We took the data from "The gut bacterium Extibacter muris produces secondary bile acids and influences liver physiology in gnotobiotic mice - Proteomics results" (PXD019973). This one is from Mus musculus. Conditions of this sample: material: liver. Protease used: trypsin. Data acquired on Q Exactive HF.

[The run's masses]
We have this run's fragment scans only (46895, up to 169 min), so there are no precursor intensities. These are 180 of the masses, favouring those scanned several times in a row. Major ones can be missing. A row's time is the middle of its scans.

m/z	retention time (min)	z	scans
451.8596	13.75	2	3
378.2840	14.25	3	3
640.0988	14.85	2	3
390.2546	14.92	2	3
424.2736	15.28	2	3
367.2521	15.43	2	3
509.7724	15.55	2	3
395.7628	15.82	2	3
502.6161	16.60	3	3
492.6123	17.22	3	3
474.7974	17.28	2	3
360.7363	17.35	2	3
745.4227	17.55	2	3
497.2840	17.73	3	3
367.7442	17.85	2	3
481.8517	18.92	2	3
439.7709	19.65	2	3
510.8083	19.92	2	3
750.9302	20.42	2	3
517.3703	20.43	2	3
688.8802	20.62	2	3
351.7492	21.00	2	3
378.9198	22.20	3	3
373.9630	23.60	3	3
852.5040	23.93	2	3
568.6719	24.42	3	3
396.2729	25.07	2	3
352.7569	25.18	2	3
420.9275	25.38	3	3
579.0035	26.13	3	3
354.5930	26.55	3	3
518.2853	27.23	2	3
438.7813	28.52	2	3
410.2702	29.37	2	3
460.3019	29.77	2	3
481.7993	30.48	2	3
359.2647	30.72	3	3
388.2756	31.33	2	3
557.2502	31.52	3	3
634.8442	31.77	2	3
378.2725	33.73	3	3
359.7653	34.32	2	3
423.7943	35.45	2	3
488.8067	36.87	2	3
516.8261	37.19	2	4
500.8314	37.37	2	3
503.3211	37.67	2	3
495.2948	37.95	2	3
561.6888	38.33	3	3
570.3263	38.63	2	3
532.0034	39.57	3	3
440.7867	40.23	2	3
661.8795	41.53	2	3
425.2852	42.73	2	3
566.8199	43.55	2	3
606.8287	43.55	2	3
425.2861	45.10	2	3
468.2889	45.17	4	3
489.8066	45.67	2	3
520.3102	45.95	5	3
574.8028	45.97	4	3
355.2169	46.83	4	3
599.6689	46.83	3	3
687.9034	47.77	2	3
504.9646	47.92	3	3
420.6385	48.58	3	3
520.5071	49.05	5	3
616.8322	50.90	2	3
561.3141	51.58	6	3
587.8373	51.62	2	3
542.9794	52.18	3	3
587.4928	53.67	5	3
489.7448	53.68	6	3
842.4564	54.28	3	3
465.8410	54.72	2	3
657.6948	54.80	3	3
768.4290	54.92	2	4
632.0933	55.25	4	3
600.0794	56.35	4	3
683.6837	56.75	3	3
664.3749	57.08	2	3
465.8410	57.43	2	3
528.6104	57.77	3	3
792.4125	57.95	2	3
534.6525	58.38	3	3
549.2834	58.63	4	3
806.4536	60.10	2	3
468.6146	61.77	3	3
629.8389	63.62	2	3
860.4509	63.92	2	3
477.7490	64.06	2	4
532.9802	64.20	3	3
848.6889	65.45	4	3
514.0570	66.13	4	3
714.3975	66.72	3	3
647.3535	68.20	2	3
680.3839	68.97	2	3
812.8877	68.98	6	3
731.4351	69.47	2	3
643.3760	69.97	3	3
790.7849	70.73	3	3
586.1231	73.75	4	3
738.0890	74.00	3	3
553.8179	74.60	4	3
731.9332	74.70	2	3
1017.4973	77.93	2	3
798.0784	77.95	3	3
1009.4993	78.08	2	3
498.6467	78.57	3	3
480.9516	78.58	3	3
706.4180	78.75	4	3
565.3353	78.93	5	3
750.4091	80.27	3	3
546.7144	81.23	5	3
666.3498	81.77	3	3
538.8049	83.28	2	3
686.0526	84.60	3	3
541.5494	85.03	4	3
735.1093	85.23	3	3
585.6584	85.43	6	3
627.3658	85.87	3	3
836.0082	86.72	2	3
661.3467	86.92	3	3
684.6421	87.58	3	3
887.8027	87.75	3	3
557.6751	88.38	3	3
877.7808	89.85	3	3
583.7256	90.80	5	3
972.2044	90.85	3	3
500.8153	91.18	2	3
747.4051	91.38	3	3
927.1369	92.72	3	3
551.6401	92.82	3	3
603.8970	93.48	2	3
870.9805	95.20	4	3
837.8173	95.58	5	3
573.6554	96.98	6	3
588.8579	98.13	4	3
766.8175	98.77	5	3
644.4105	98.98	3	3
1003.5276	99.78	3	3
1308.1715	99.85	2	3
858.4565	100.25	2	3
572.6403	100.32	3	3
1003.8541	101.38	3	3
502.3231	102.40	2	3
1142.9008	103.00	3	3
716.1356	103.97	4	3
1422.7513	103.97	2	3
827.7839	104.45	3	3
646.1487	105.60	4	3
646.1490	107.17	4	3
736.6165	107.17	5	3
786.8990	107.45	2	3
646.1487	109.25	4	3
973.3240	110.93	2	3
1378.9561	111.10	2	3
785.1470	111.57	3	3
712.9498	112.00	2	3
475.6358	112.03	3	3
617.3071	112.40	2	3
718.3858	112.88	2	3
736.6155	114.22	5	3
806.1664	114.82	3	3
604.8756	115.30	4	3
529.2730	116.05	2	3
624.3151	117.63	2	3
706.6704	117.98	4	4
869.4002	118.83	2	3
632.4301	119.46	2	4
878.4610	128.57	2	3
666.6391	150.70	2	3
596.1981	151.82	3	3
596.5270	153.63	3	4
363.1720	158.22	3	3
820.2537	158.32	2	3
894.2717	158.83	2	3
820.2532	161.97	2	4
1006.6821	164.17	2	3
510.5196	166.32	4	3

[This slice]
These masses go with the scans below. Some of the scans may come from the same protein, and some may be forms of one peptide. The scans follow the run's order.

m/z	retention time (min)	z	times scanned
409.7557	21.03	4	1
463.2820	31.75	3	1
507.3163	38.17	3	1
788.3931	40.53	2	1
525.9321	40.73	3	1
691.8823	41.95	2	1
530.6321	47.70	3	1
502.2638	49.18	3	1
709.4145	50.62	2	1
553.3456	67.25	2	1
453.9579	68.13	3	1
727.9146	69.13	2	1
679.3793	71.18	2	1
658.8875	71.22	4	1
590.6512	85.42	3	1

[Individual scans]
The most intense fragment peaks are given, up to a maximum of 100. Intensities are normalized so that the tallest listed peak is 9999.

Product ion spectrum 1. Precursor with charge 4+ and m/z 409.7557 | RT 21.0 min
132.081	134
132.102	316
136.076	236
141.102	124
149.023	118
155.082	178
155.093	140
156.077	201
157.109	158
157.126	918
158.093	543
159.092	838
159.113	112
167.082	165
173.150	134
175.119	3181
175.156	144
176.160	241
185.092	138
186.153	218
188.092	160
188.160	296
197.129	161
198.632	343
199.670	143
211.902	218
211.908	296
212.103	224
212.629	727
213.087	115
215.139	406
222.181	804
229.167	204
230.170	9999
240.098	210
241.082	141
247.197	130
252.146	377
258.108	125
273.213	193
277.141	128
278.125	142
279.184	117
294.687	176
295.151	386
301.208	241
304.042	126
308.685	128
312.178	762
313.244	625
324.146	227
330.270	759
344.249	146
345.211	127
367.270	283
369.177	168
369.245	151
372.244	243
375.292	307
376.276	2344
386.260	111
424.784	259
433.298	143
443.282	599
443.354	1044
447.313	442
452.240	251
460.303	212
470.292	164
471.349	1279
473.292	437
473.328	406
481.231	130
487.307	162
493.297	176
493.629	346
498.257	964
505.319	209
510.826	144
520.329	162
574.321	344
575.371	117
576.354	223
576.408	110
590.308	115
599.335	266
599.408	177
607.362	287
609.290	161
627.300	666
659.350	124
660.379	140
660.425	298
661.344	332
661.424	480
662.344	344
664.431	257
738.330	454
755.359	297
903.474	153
Call: (tmt)-RTETADK(tmt)K(tmt)
Certainty: fairly confident, 90%
From: Ensconsin (Map7, O88735)
Ion assignments:
ion	m/z
tag ion	230.170
b3²⁺	308.685
y2²⁺	367.270
y1	376.276
y3²⁺	424.784
b6²⁺	452.240
y4²⁺	460.303
b2-NH3	470.292
y5²⁺	510.826
b3-NH3	599.335
b6	903.474

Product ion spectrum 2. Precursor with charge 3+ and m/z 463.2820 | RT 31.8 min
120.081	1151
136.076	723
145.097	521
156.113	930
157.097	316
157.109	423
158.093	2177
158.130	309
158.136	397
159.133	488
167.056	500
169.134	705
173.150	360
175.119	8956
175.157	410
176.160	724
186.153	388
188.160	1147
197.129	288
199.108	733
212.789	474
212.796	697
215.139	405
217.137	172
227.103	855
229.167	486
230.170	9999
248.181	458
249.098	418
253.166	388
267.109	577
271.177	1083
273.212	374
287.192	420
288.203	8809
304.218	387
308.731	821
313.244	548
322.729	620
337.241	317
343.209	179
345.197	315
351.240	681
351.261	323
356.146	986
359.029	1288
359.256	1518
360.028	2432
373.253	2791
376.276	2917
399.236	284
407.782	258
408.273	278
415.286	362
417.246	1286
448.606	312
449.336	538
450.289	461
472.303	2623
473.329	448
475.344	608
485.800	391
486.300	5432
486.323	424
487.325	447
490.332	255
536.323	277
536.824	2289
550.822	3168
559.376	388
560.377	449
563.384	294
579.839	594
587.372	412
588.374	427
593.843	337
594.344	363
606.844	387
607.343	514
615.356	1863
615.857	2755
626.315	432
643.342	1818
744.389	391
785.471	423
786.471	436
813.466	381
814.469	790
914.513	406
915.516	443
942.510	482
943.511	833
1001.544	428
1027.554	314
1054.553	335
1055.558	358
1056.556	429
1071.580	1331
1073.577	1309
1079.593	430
Call: (tmt)-GK(tmt)TPEEIR
Certainty: confident, 99%
From: S-phase kinase-associated protein 1 (Skp1, Q9WTX5)
Ion assignments:
ion	m/z
y1-H2O	157.109
y1-NH3	158.093
y1	175.119
tag ion	230.170
y2-NH3	271.177
b1	287.192
y2	288.203
b2²⁺	322.729
int(PEE)	356.146
b3²⁺	373.253
y3-H2O	399.236
y3	417.246
b5²⁺	486.300
b6²⁺	550.822
y5-NH3	626.315
y5	643.342
y6	744.389

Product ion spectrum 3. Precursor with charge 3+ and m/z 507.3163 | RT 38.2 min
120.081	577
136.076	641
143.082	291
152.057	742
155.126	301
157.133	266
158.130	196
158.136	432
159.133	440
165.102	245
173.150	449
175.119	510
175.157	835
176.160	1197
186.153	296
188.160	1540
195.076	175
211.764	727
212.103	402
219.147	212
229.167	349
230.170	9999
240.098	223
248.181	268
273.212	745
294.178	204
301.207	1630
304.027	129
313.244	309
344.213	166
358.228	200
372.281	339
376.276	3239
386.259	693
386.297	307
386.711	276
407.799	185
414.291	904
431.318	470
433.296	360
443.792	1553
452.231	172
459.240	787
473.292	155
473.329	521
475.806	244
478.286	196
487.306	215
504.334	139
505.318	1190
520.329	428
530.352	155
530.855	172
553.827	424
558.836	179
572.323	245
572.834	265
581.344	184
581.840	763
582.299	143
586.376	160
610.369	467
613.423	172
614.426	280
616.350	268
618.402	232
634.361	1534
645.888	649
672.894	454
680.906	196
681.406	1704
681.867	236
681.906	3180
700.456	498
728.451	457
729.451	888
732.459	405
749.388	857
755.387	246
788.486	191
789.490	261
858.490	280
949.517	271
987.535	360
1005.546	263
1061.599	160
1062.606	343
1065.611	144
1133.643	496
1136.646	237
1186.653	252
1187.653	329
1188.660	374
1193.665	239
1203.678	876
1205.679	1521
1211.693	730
Call: (tmt)-ALK(tmt)DEEK(tmt)
Certainty: confident, 99%
From: Isoform 2 of Tropomyosin alpha-3 chain (Tpm3, P21107-2) (or a close relative)
Ion assignments:
ion	m/z
tag ion	230.170
a1	273.212
b1	301.207
y1	376.276
a2	386.297
b2	414.291
b4²⁺	443.792
y2-H2O	487.306
y2	505.318
y5²⁺	553.827
b6²⁺	572.834
int(LK(tmt)D)	586.376
y6²⁺	610.369
y3-H2O	616.350
y3	634.361
y4	749.388

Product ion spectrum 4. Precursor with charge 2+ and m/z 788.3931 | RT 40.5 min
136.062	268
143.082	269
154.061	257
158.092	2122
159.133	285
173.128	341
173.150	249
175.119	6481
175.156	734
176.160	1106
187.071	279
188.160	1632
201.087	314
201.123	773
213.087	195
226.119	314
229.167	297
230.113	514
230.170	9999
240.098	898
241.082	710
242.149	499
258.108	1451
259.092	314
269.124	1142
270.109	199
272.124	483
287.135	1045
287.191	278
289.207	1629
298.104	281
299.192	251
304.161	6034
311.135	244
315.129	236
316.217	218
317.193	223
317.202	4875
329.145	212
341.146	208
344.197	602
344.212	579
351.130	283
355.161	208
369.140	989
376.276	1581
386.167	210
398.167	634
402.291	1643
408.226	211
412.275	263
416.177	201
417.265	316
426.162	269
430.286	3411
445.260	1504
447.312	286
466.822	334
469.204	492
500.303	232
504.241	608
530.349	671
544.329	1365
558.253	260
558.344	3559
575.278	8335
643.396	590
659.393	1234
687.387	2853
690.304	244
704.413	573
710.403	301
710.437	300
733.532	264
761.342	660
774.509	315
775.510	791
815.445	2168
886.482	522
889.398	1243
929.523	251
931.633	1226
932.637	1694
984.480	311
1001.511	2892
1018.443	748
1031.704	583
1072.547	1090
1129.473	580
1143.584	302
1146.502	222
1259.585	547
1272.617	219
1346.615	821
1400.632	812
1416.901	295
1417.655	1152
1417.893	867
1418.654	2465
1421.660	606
Call: (tmt)-SLQEQADAAEER
Certainty: confident, 99%
From: a variant or close relative of Isoform 2 of Tropomyosin alpha-3 chain (Tpm3, P21107-2)
Ion assignments:
ion	m/z
int(AA)	143.082
y1-NH3	158.092
y1	175.119
int(AD)	187.071
int(AE)	201.087
int(QE-CO)	230.113
tag ion	230.170
int(QE-H2O)	240.098
int(EE-H2O)	241.082
int(LQ)	242.149
int(QE)	258.108
int(EE)	259.092
int(AAE)	272.124
y2-NH3	287.135
a1	289.207
y2	304.161
int(EQA-H2O)	311.135
int(QAD)	315.129
b1	317.202
int(EQA)	329.145
int(QEQ)	386.167
a2	402.291
b2-H2O	412.275
y3-NH3	416.177
b2	430.286
y4	504.241
a3	530.349
y5-NH3	558.253
b3	558.344
y5	575.278
a4	659.393
b4	687.387
y6	690.304
y7	761.342
b5	815.445
b6	886.482
y8	889.398
b7-NH3	984.480
b7	1001.511
y9	1018.443
b8	1072.547
y10-NH3	1129.473
b9	1143.584
y10	1146.502
y11	1259.585
b10	1272.617

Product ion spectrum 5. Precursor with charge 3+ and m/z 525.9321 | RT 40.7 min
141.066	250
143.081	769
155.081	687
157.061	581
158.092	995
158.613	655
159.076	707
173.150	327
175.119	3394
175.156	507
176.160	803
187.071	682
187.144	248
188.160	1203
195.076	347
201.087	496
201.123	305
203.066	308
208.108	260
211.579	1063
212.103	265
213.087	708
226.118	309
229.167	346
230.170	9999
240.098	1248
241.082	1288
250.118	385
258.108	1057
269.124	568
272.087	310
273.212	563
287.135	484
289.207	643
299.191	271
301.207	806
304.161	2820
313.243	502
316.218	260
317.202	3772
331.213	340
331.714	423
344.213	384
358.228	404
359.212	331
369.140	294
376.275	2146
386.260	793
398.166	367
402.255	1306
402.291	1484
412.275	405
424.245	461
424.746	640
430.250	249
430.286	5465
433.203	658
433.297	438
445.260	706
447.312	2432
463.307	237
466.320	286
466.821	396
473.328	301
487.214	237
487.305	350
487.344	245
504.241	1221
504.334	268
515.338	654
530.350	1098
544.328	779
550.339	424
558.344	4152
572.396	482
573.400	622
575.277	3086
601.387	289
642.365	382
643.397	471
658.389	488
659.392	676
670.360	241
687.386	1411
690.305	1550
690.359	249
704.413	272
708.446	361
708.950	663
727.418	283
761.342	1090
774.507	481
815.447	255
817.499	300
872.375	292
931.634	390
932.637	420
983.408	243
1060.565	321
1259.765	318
The same neutral mass as scan 4, at another charge and at about the same time. Recurring here: scan 4's b4, b5, y1, y2, y4, y5, y6 and y7.
Call: (tmt)-SLQEQADAAEER
Certainty: confident, 99%
From: a variant or close relative of Isoform 2 of Tropomyosin alpha-3 chain (Tpm3, P21107-2)
Ion assignments:
ion	m/z
y1-NH3	158.092
y1	175.119
tag ion	230.170
int(ADA)	258.108
y2-NH3	287.135
a1	289.207
y2	304.161
b1	317.202
a2	402.291
b2-H2O	412.275
b2	430.286
y3	433.203
y4-NH3	487.214
y4	504.241
a3	530.350
b3	558.344
y5	575.277
a4	659.392
b4-NH3	670.360
b4	687.386
y6	690.305
y7	761.342
b5	815.447
y8-NH3	872.375

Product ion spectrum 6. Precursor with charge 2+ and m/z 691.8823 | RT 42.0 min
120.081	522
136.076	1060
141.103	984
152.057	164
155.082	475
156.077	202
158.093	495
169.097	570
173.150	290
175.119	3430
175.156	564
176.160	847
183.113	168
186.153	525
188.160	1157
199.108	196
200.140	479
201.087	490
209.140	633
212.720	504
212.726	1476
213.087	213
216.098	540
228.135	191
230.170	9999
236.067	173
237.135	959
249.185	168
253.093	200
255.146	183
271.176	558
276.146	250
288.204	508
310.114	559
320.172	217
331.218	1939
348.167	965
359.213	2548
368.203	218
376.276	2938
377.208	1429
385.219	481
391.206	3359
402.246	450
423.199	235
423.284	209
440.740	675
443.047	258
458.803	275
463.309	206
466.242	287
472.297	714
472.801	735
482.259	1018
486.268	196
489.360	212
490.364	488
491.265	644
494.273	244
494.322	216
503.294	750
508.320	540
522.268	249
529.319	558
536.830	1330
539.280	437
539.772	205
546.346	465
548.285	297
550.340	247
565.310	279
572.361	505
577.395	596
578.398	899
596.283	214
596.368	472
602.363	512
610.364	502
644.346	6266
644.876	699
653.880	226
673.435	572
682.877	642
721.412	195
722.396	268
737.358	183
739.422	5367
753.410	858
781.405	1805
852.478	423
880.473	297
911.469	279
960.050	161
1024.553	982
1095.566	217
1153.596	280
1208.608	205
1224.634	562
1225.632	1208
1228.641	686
Call: (tmt)-ELGDHVTNLR
Certainty: confident, 99%
From: Ferritin heavy chain (Fth1, P09528)
Ion assignments:
ion	m/z
y1-NH3	158.093
y1	175.119
int(NL-CO)	200.140
int(HV-CO)	209.140
int(TN)	216.098
int(NL)	228.135
tag ion	230.170
int(HV)	237.135
int(DH)	253.093
y2-NH3	271.176
y2	288.204
int(GDH)	310.114
a1	331.218
b1	359.213
y3-NH3	385.219
b5²⁺	391.206
y3	402.246
int(LGDH)	423.199
b6²⁺	440.740
b2	472.297
b7-H2O²⁺	482.259
y4-NH3	486.268
b7²⁺	491.265
y4	503.294
b3	529.319
b8-H2O²⁺	539.280
b8-NH3²⁺	539.772
b8²⁺	548.285
y5	602.363
b4	644.346
parent-H2O²⁺	682.877
y6-H2O	721.412
y6-NH3	722.396
y6	739.422
a5	753.410
b5	781.405
a6	852.478
b6	880.473
y8	911.469
y9	1024.553
b8	1095.566

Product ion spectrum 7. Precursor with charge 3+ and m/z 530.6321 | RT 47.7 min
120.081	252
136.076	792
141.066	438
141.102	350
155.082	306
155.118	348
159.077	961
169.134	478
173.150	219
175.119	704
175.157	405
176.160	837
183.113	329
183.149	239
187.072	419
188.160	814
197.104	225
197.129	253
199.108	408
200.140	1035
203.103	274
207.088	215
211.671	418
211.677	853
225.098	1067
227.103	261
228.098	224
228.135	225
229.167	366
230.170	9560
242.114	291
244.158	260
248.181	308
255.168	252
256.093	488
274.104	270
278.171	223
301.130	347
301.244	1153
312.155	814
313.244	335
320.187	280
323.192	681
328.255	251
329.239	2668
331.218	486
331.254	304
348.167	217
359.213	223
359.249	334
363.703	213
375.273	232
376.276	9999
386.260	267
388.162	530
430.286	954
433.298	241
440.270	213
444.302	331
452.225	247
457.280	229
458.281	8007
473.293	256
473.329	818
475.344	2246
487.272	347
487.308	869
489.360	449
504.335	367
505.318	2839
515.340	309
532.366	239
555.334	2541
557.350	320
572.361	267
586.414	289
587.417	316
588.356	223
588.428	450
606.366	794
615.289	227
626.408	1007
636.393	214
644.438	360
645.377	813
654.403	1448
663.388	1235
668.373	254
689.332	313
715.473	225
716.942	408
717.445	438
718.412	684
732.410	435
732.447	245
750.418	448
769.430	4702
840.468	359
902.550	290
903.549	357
Call: (tmt)-VEPVDASGTEK(tmt)
Certainty: confident, 99%
From: 4-trimethylaminobutyraldehyde dehydrogenase (Aldh9a1, Q9JLJ2)
Ion assignments:
ion	m/z
int(AS-H2O)	141.066
int(AS)	159.077
int(PV-CO)	169.134
int(DA)	187.072
int(PV)	197.129
int(EP-CO)	199.108
int(EP)	227.103
tag ion	230.170
y2-H2O²⁺	244.158
int(DAS-H2O)	256.093
int(DAS)	274.104
a1	301.244
int(PVD)	312.155
y4-H2O²⁺	323.192
b1	329.239
y1-NH3	359.249
y1	376.276
a2	430.286
b2-H2O	440.270
b2	458.281
y2-H2O	487.308
y2	505.318
b3	555.334
y3-H2O	588.356
y3	606.366
a4	626.408
b4-H2O	636.393
y4-H2O	645.377
b4	654.403
y4	663.388
y5-H2O	732.410
y5	750.418
b5	769.430
b6	840.468

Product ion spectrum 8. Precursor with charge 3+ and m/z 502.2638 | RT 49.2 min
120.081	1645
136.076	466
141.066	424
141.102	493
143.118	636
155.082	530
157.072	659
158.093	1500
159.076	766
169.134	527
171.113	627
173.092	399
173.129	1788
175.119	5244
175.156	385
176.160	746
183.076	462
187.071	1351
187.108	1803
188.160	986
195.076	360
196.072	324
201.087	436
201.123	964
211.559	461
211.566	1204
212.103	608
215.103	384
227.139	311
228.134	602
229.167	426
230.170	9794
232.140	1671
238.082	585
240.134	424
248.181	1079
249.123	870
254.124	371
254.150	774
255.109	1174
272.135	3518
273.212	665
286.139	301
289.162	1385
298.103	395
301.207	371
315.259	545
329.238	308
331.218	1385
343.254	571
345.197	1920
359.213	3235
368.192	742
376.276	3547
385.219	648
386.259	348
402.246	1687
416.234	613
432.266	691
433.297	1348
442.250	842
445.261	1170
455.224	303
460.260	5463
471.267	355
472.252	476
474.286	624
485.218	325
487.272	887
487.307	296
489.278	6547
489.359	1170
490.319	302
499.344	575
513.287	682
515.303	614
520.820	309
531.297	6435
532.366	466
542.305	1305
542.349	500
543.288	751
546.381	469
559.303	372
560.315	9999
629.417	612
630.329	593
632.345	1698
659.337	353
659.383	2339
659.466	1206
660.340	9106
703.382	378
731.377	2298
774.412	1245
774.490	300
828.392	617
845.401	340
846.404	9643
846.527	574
Call: (tmt)-ETAEADVASLNR
Certainty: confident, 99%
From: a variant or close relative of Isoform 2 of Tropomyosin alpha-3 chain (Tpm3, P21107-2)
Ion assignments:
ion	m/z
int(AS-H2O)	141.066
int(VA-CO)	143.118
int(TA-H2O)	155.082
y1-NH3	158.093
int(AS)	159.076
int(VA)	171.113
int(TA)	173.092
int(SL-CO)	173.129
y1	175.119
int(AE-H2O)	183.076
int(AD)	187.071
int(DV-CO)	187.108
int(AE)	201.087
int(SL)	201.123
int(DV)	215.103
int(LN)	228.134
tag ion	230.170
y2-NH3	272.135
int(ADV)	286.139
y2	289.162
a1	331.218
b1	359.213
y3-NH3	385.219
y3	402.246
a2	432.266
b2-H2O	442.250
b2	460.260
y4-H2O	471.267
y4-NH3	472.252
y4	489.278
b3-H2O	513.287
b3	531.297
y5-H2O	542.305
y5-NH3	543.288
y5	560.315
a4	632.345
y6	659.383
b4	660.340
a5	703.382
b5	731.377
y7	774.412
b6-H2O	828.392
b6	846.404

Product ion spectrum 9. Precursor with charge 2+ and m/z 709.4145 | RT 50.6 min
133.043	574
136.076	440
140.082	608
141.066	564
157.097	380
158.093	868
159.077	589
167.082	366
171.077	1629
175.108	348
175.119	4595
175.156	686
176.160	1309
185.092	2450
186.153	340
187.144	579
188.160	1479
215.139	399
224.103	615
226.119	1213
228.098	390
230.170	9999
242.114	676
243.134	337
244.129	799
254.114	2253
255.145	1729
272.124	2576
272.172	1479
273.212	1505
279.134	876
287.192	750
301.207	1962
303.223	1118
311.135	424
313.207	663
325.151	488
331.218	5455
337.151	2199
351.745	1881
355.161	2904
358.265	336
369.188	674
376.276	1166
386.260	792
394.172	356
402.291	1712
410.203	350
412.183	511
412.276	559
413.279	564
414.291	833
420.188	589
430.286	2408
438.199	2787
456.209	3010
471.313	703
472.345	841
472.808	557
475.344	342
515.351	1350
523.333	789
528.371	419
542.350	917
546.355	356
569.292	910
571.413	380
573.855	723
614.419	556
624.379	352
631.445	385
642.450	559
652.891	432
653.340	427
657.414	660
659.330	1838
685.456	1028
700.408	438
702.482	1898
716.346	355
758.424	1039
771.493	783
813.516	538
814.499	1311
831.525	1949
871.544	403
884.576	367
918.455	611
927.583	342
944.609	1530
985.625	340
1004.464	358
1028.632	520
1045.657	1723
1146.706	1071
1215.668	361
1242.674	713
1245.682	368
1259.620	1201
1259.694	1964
Call: (ac)-AGTTTIEAVK(tmt)R
Certainty: confident, 99%
From: Isoform 2 of Tropomyosin alpha-3 chain (Tpm3, P21107-2) (or a close relative)
Ion assignments:
ion	m/z
y1-NH3	158.093
b2	171.077
y1	175.119
tag ion	230.170
a3	244.129
b3-H2O	254.114
b3	272.124
b4-H2O	355.161
b5-H2O	456.209
y6²⁺	472.808
y2-NH3	515.351
y7²⁺	523.333
int(AVK(tmt))	528.371
b6-H2O	569.292
y8²⁺	573.855
y3-NH3	614.419
y9²⁺	624.379
y3	631.445
y10²⁺	652.891
int(EAVK(tmt))	657.414
y4-NH3	685.456
parent-H2O²⁺	700.408
y4	702.482
b7	716.346
y5-H2O	813.516
y5-NH3	814.499
y5	831.525
y6-NH3	927.583
y6	944.609
y7-NH3	1028.632
y7	1045.657
y8	1146.706
Probable second peptide in the scan: (tmt)-ALGATDC(cam)LNPR, 2+, precursor 708.88. Ions: y2 272.172, b2 414.291, b3 471.313, b4 542.350, y5 659.330, b6 758.424, b7 918.455

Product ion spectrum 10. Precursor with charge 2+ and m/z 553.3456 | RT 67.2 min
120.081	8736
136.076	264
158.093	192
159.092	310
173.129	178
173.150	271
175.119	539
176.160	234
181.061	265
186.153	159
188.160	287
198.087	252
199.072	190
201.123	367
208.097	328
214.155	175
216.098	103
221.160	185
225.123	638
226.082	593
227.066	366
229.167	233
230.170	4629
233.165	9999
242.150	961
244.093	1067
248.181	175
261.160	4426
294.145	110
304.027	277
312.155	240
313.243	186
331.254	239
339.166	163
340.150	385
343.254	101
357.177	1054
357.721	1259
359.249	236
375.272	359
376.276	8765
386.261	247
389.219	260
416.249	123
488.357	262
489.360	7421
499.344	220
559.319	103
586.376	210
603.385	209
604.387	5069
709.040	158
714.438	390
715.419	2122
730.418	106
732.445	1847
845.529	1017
Call: IFLQDIK(tmt)
Certainty: confident, 98%
From: Ferritin heavy chain (Fth1, P09528)
Ion assignments:
ion	m/z
Imm-F	120.081
int(LQ-CO)	214.155
int(QD-CO)	216.098
tag ion	230.170
a2	233.165
int(LQ)	242.150
int(QD)	244.093
b2	261.160
int(LQD)	357.177
y4-H2O²⁺	357.721
y1-NH3	359.249
y1	376.276
int(FLQ)	389.219
y2	489.360
y3-H2O	586.376
y3	604.387
y4-H2O	714.438
y4-NH3	715.419
b6	730.418
y4	732.445
y5	845.529

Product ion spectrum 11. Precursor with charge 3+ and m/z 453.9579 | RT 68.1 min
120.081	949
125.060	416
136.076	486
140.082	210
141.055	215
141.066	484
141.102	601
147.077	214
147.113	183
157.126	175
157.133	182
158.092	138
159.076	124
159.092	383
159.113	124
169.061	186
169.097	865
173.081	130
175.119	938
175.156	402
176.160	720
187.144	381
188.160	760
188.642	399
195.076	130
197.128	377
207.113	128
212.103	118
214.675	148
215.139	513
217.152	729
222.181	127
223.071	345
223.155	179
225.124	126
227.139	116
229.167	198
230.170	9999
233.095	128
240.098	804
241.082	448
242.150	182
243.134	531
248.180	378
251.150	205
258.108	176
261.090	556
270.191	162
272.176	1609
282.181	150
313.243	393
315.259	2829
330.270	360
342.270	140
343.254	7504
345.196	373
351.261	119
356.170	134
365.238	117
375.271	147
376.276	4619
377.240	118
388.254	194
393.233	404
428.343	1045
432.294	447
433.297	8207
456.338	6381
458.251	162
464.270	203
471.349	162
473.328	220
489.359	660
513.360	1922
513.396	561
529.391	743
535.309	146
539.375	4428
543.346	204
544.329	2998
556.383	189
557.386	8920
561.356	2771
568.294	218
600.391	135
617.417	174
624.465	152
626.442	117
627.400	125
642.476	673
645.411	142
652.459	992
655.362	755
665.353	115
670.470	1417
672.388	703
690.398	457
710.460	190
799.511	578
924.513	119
Call: (tmt)-LITLEQGK(tmt)
Certainty: confident, 99%
From: Methylmalonate-semialdehyde/malonate-semialdehyde dehydrogenase [acylating], mitochondrial (Aldh6a1, Q9EQ20)
Ion assignments:
ion	m/z
int(IT-CO)	187.144
y1²⁺	188.642
int(IT-H2O)	197.128
int(IT)	215.139
y2²⁺	217.152
int(LE-H2O)	225.124
tag ion	230.170
int(EQ-H2O)	240.098
int(LE)	243.134
int(EQ)	258.108
a1	315.259
b1	343.254
y1	376.276
a2	428.343
y2	433.297
b2	456.338
a3	529.391
b3-H2O	539.375
y3-H2O	543.346
y3-NH3	544.329
b3	557.386
y3	561.356
a4	642.476
b4-H2O	652.459
b4	670.470
y4-H2O	672.388
y4	690.398
b5	799.511

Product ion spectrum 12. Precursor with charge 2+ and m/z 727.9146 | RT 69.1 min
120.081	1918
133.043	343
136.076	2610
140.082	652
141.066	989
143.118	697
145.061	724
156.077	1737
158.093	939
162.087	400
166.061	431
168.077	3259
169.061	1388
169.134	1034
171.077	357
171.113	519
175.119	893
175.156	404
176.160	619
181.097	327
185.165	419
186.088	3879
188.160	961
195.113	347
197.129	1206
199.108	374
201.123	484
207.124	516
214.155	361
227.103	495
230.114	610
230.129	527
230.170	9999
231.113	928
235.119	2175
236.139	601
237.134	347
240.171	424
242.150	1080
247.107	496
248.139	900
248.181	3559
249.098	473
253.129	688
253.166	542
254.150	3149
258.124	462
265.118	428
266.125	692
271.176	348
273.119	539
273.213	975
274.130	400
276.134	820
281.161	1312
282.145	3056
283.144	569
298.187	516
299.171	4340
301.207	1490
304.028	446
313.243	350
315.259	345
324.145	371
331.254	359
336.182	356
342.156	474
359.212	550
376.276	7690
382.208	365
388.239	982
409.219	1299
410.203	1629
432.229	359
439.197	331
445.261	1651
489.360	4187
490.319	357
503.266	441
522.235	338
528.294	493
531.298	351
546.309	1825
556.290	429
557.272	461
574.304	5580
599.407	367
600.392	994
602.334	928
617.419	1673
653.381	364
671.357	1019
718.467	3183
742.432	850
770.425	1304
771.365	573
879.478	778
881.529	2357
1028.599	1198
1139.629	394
Call: QGIQFYTQLK(tmt)
Certainty: confident, 99%
From: Methylmalonate-semialdehyde/malonate-semialdehyde dehydrogenase [acylating], mitochondrial (Aldh6a1, Q9EQ20)
Ion assignments:
ion	m/z
Imm-F	120.081
Imm-Y	136.076
int(GI-CO)	143.118
a2	158.093
b2-H2O	168.077
b2-NH3	169.061
int(GI)	171.113
b2	186.088
int(IQ-CO)	214.155
int(TQ)	230.114
tag ion	230.170
int(IQ)	242.150
int(YT-H2O)	247.107
int(QF-CO)	248.139
int(YT)	265.118
a3	271.176
int(QF)	276.134
b3-H2O	281.161
b3-NH3	282.145
b3	299.171
y1	376.276
b4-H2O	409.219
b4-NH3	410.203
int(QFY)	439.197
y2	489.360
b5-H2O	556.290
b5-NH3	557.272
b5	574.304
y3-H2O	599.407
y3-NH3	600.392
y3	617.419
y4	718.467
y5	881.529
y6	1028.599
y7-NH3	1139.629

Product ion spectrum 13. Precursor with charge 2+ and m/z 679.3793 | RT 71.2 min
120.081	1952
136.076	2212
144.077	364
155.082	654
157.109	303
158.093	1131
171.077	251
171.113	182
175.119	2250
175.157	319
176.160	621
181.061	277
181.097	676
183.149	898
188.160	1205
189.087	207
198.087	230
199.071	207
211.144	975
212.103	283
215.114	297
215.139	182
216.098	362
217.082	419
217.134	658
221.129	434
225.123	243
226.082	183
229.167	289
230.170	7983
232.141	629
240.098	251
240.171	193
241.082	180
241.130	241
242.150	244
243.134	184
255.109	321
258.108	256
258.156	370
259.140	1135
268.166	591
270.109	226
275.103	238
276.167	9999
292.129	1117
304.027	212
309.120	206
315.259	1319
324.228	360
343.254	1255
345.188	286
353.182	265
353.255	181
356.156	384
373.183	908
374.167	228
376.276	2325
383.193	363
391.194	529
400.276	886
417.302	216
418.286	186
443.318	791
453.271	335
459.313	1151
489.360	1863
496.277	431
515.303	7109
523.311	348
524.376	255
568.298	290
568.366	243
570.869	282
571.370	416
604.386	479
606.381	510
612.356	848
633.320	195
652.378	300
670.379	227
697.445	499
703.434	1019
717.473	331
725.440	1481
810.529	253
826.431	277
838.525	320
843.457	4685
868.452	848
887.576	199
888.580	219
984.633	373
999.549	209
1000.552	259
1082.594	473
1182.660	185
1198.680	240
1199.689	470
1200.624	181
Call: (tmt)-LGDPLLEDTR
Certainty: confident, 99%
From: 4-trimethylaminobutyraldehyde dehydrogenase (Aldh9a1, Q9JLJ2)
Ion assignments:
ion	m/z
y1-H2O	157.109
y1-NH3	158.093
y1	175.119
int(PL-CO)	183.149
int(DT-CO)	189.087
int(DT-H2O)	199.071
int(PL)	211.144
int(LE-CO)	215.139
int(DT)	217.082
int(LE-H2O)	225.123
tag ion	230.170
int(LE)	243.134
y2-H2O	258.156
y2-NH3	259.140
int(GDP)	270.109
y2	276.167
a1	315.259
int(PLL)	324.228
b1	343.254
y3-H2O	373.183
y3-NH3	374.167
int(GDPL)	383.193
y3	391.194
b2	400.276
int(PLLE)	453.271
b3	515.303
int(PLLED)	568.298
b4	612.356
y5	633.320
parent-H2O²⁺	670.379
a5	697.445
b5	725.440
a6	810.529
y7-NH3	826.431
b6	838.525
y7	843.457
b8	1082.594

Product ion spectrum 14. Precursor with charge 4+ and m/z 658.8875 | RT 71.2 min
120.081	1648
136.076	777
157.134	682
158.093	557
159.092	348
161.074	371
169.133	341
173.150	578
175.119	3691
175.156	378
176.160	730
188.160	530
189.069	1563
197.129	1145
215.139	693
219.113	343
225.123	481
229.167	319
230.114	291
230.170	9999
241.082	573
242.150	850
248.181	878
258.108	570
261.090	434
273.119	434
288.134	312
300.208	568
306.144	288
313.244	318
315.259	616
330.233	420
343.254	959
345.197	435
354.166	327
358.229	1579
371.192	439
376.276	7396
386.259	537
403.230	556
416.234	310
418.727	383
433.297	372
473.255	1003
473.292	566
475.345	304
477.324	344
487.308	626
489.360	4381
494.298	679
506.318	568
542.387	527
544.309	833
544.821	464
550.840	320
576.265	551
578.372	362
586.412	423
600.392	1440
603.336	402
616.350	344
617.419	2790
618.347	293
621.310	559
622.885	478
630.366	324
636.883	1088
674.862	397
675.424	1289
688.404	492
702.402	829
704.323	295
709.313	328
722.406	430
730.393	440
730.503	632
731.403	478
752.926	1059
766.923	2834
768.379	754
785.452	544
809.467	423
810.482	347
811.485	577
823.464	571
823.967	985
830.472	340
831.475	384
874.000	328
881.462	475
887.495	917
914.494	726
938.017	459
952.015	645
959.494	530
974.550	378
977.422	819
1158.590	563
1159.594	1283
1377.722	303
Call: ALK(tmt)DEEK(tmt)MELQEIQLK(tmt)
Certainty: confident, 99%
From: Isoform 2 of Tropomyosin alpha-3 chain (Tpm3, P21107-2) (or a close relative)
Ion assignments:
ion	m/z
a2	157.134
tag ion	230.170
int(ELQ)	371.192
y1	376.276
y2	489.360
b3	542.387
y3-NH3	600.392
int(EEK(tmt))	616.350
y3	617.419
int(EK(tmt)M)	618.347
b7²⁺	636.883
b8²⁺	702.402
y4	730.503
b9²⁺	766.923
b10²⁺	823.464
b10²⁺ 13C	823.967
b11²⁺	887.495
b12²⁺	952.015

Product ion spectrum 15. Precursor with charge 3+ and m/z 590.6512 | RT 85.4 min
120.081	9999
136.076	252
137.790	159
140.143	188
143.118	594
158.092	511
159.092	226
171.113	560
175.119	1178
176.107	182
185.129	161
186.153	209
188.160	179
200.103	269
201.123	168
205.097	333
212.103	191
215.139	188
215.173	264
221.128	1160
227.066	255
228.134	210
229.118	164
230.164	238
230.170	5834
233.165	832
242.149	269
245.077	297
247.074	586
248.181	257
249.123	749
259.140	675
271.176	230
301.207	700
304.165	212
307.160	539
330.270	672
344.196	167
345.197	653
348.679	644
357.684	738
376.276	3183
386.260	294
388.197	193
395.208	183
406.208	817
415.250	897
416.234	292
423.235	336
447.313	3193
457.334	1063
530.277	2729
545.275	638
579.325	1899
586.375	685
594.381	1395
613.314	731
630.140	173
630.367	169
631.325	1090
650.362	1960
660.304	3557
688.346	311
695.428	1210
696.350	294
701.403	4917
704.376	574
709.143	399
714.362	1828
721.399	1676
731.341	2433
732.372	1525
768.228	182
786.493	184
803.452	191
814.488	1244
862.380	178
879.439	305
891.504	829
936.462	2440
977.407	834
Call: (tmt)-ANDTTFGLAAGVFTR
Certainty: confident, 99%
From: 4-trimethylaminobutyraldehyde dehydrogenase (Aldh9a1, Q9JLJ2)
Ion assignments:
ion	m/z
Imm-F	120.081
int(GL-CO)	143.118
y1-NH3	158.092
int(GL)	171.113
y1	175.119
int(LA)	185.129
int(AAG)	200.103
int(FG)	205.097
int(TF-CO)	221.128
int(AGV)	228.134
tag ion	230.170
int(GLA)	242.149
int(TF)	249.123
y2-NH3	259.140
b1	301.207
int(GVF)	304.165
y3-NH3	406.208
b2	415.250
y3	423.235
b3	530.277
y5	579.325
b4-H2O	613.314
b4	631.325
y6	650.362
y7-NH3	704.376
b5-H2O	714.362
y7	721.399
b5	732.372
b6	879.439
y9	891.504
b7	936.462

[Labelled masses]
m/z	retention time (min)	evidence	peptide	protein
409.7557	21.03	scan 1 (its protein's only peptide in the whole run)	(tmt)-RTETADK(tmt)K(tmt)	Map7 (rests on one peptide)
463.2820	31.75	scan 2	(tmt)-GK(tmt)TPEEIR	Skp1
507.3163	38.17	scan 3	(tmt)-ALK(tmt)DEEK(tmt)	Tpm3 (or a close relative)
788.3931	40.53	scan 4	(tmt)-SLQEQADAAEER	a variant or close relative of Tpm3
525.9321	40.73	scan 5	(tmt)-SLQEQADAAEER	a variant or close relative of Tpm3
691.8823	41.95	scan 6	(tmt)-ELGDHVTNLR	Fth1
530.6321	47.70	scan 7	(tmt)-VEPVDASGTEK(tmt)	Aldh9a1
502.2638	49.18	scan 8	(tmt)-ETAEADVASLNR	a variant or close relative of Tpm3
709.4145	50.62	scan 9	(ac)-AGTTTIEAVK(tmt)R	Tpm3 (or a close relative)
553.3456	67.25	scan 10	IFLQDIK(tmt)	Fth1
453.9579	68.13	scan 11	(tmt)-LITLEQGK(tmt)	Aldh6a1
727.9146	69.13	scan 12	QGIQFYTQLK(tmt)	Aldh6a1
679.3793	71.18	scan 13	(tmt)-LGDPLLEDTR	Aldh9a1
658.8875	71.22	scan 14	ALK(tmt)DEEK(tmt)MELQEIQLK(tmt)	Tpm3 (or a close relative)
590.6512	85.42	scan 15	(tmt)-ANDTTFGLAAGVFTR	Aldh9a1

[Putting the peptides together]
- Scans 3, 4, 5, 8, 9 and 14: 5 peptides of Isoform 2 of Tropomyosin alpha-3 chain (Tpm3, P21107-2) or of its close relatives.
- Scans 6 and 10: 2 peptides of Ferritin heavy chain (Fth1, P09528). These scans cover residues 81-87 and 148-157 of its 182 residues.
- Scans 7, 13 and 15: 3 peptides of 4-trimethylaminobutyraldehyde dehydrogenase (Aldh9a1, Q9JLJ2). These scans cover residues 20-30, 317-326 and 412-426 of its 494 residues.
- Scans 11 and 12: 2 peptides of Methylmalonate-semialdehyde/malonate-semialdehyde dehydrogenase [acylating], mitochondrial (Aldh6a1, Q9EQ20). These scans cover residues 122-129 and 501-510 of its 535 residues.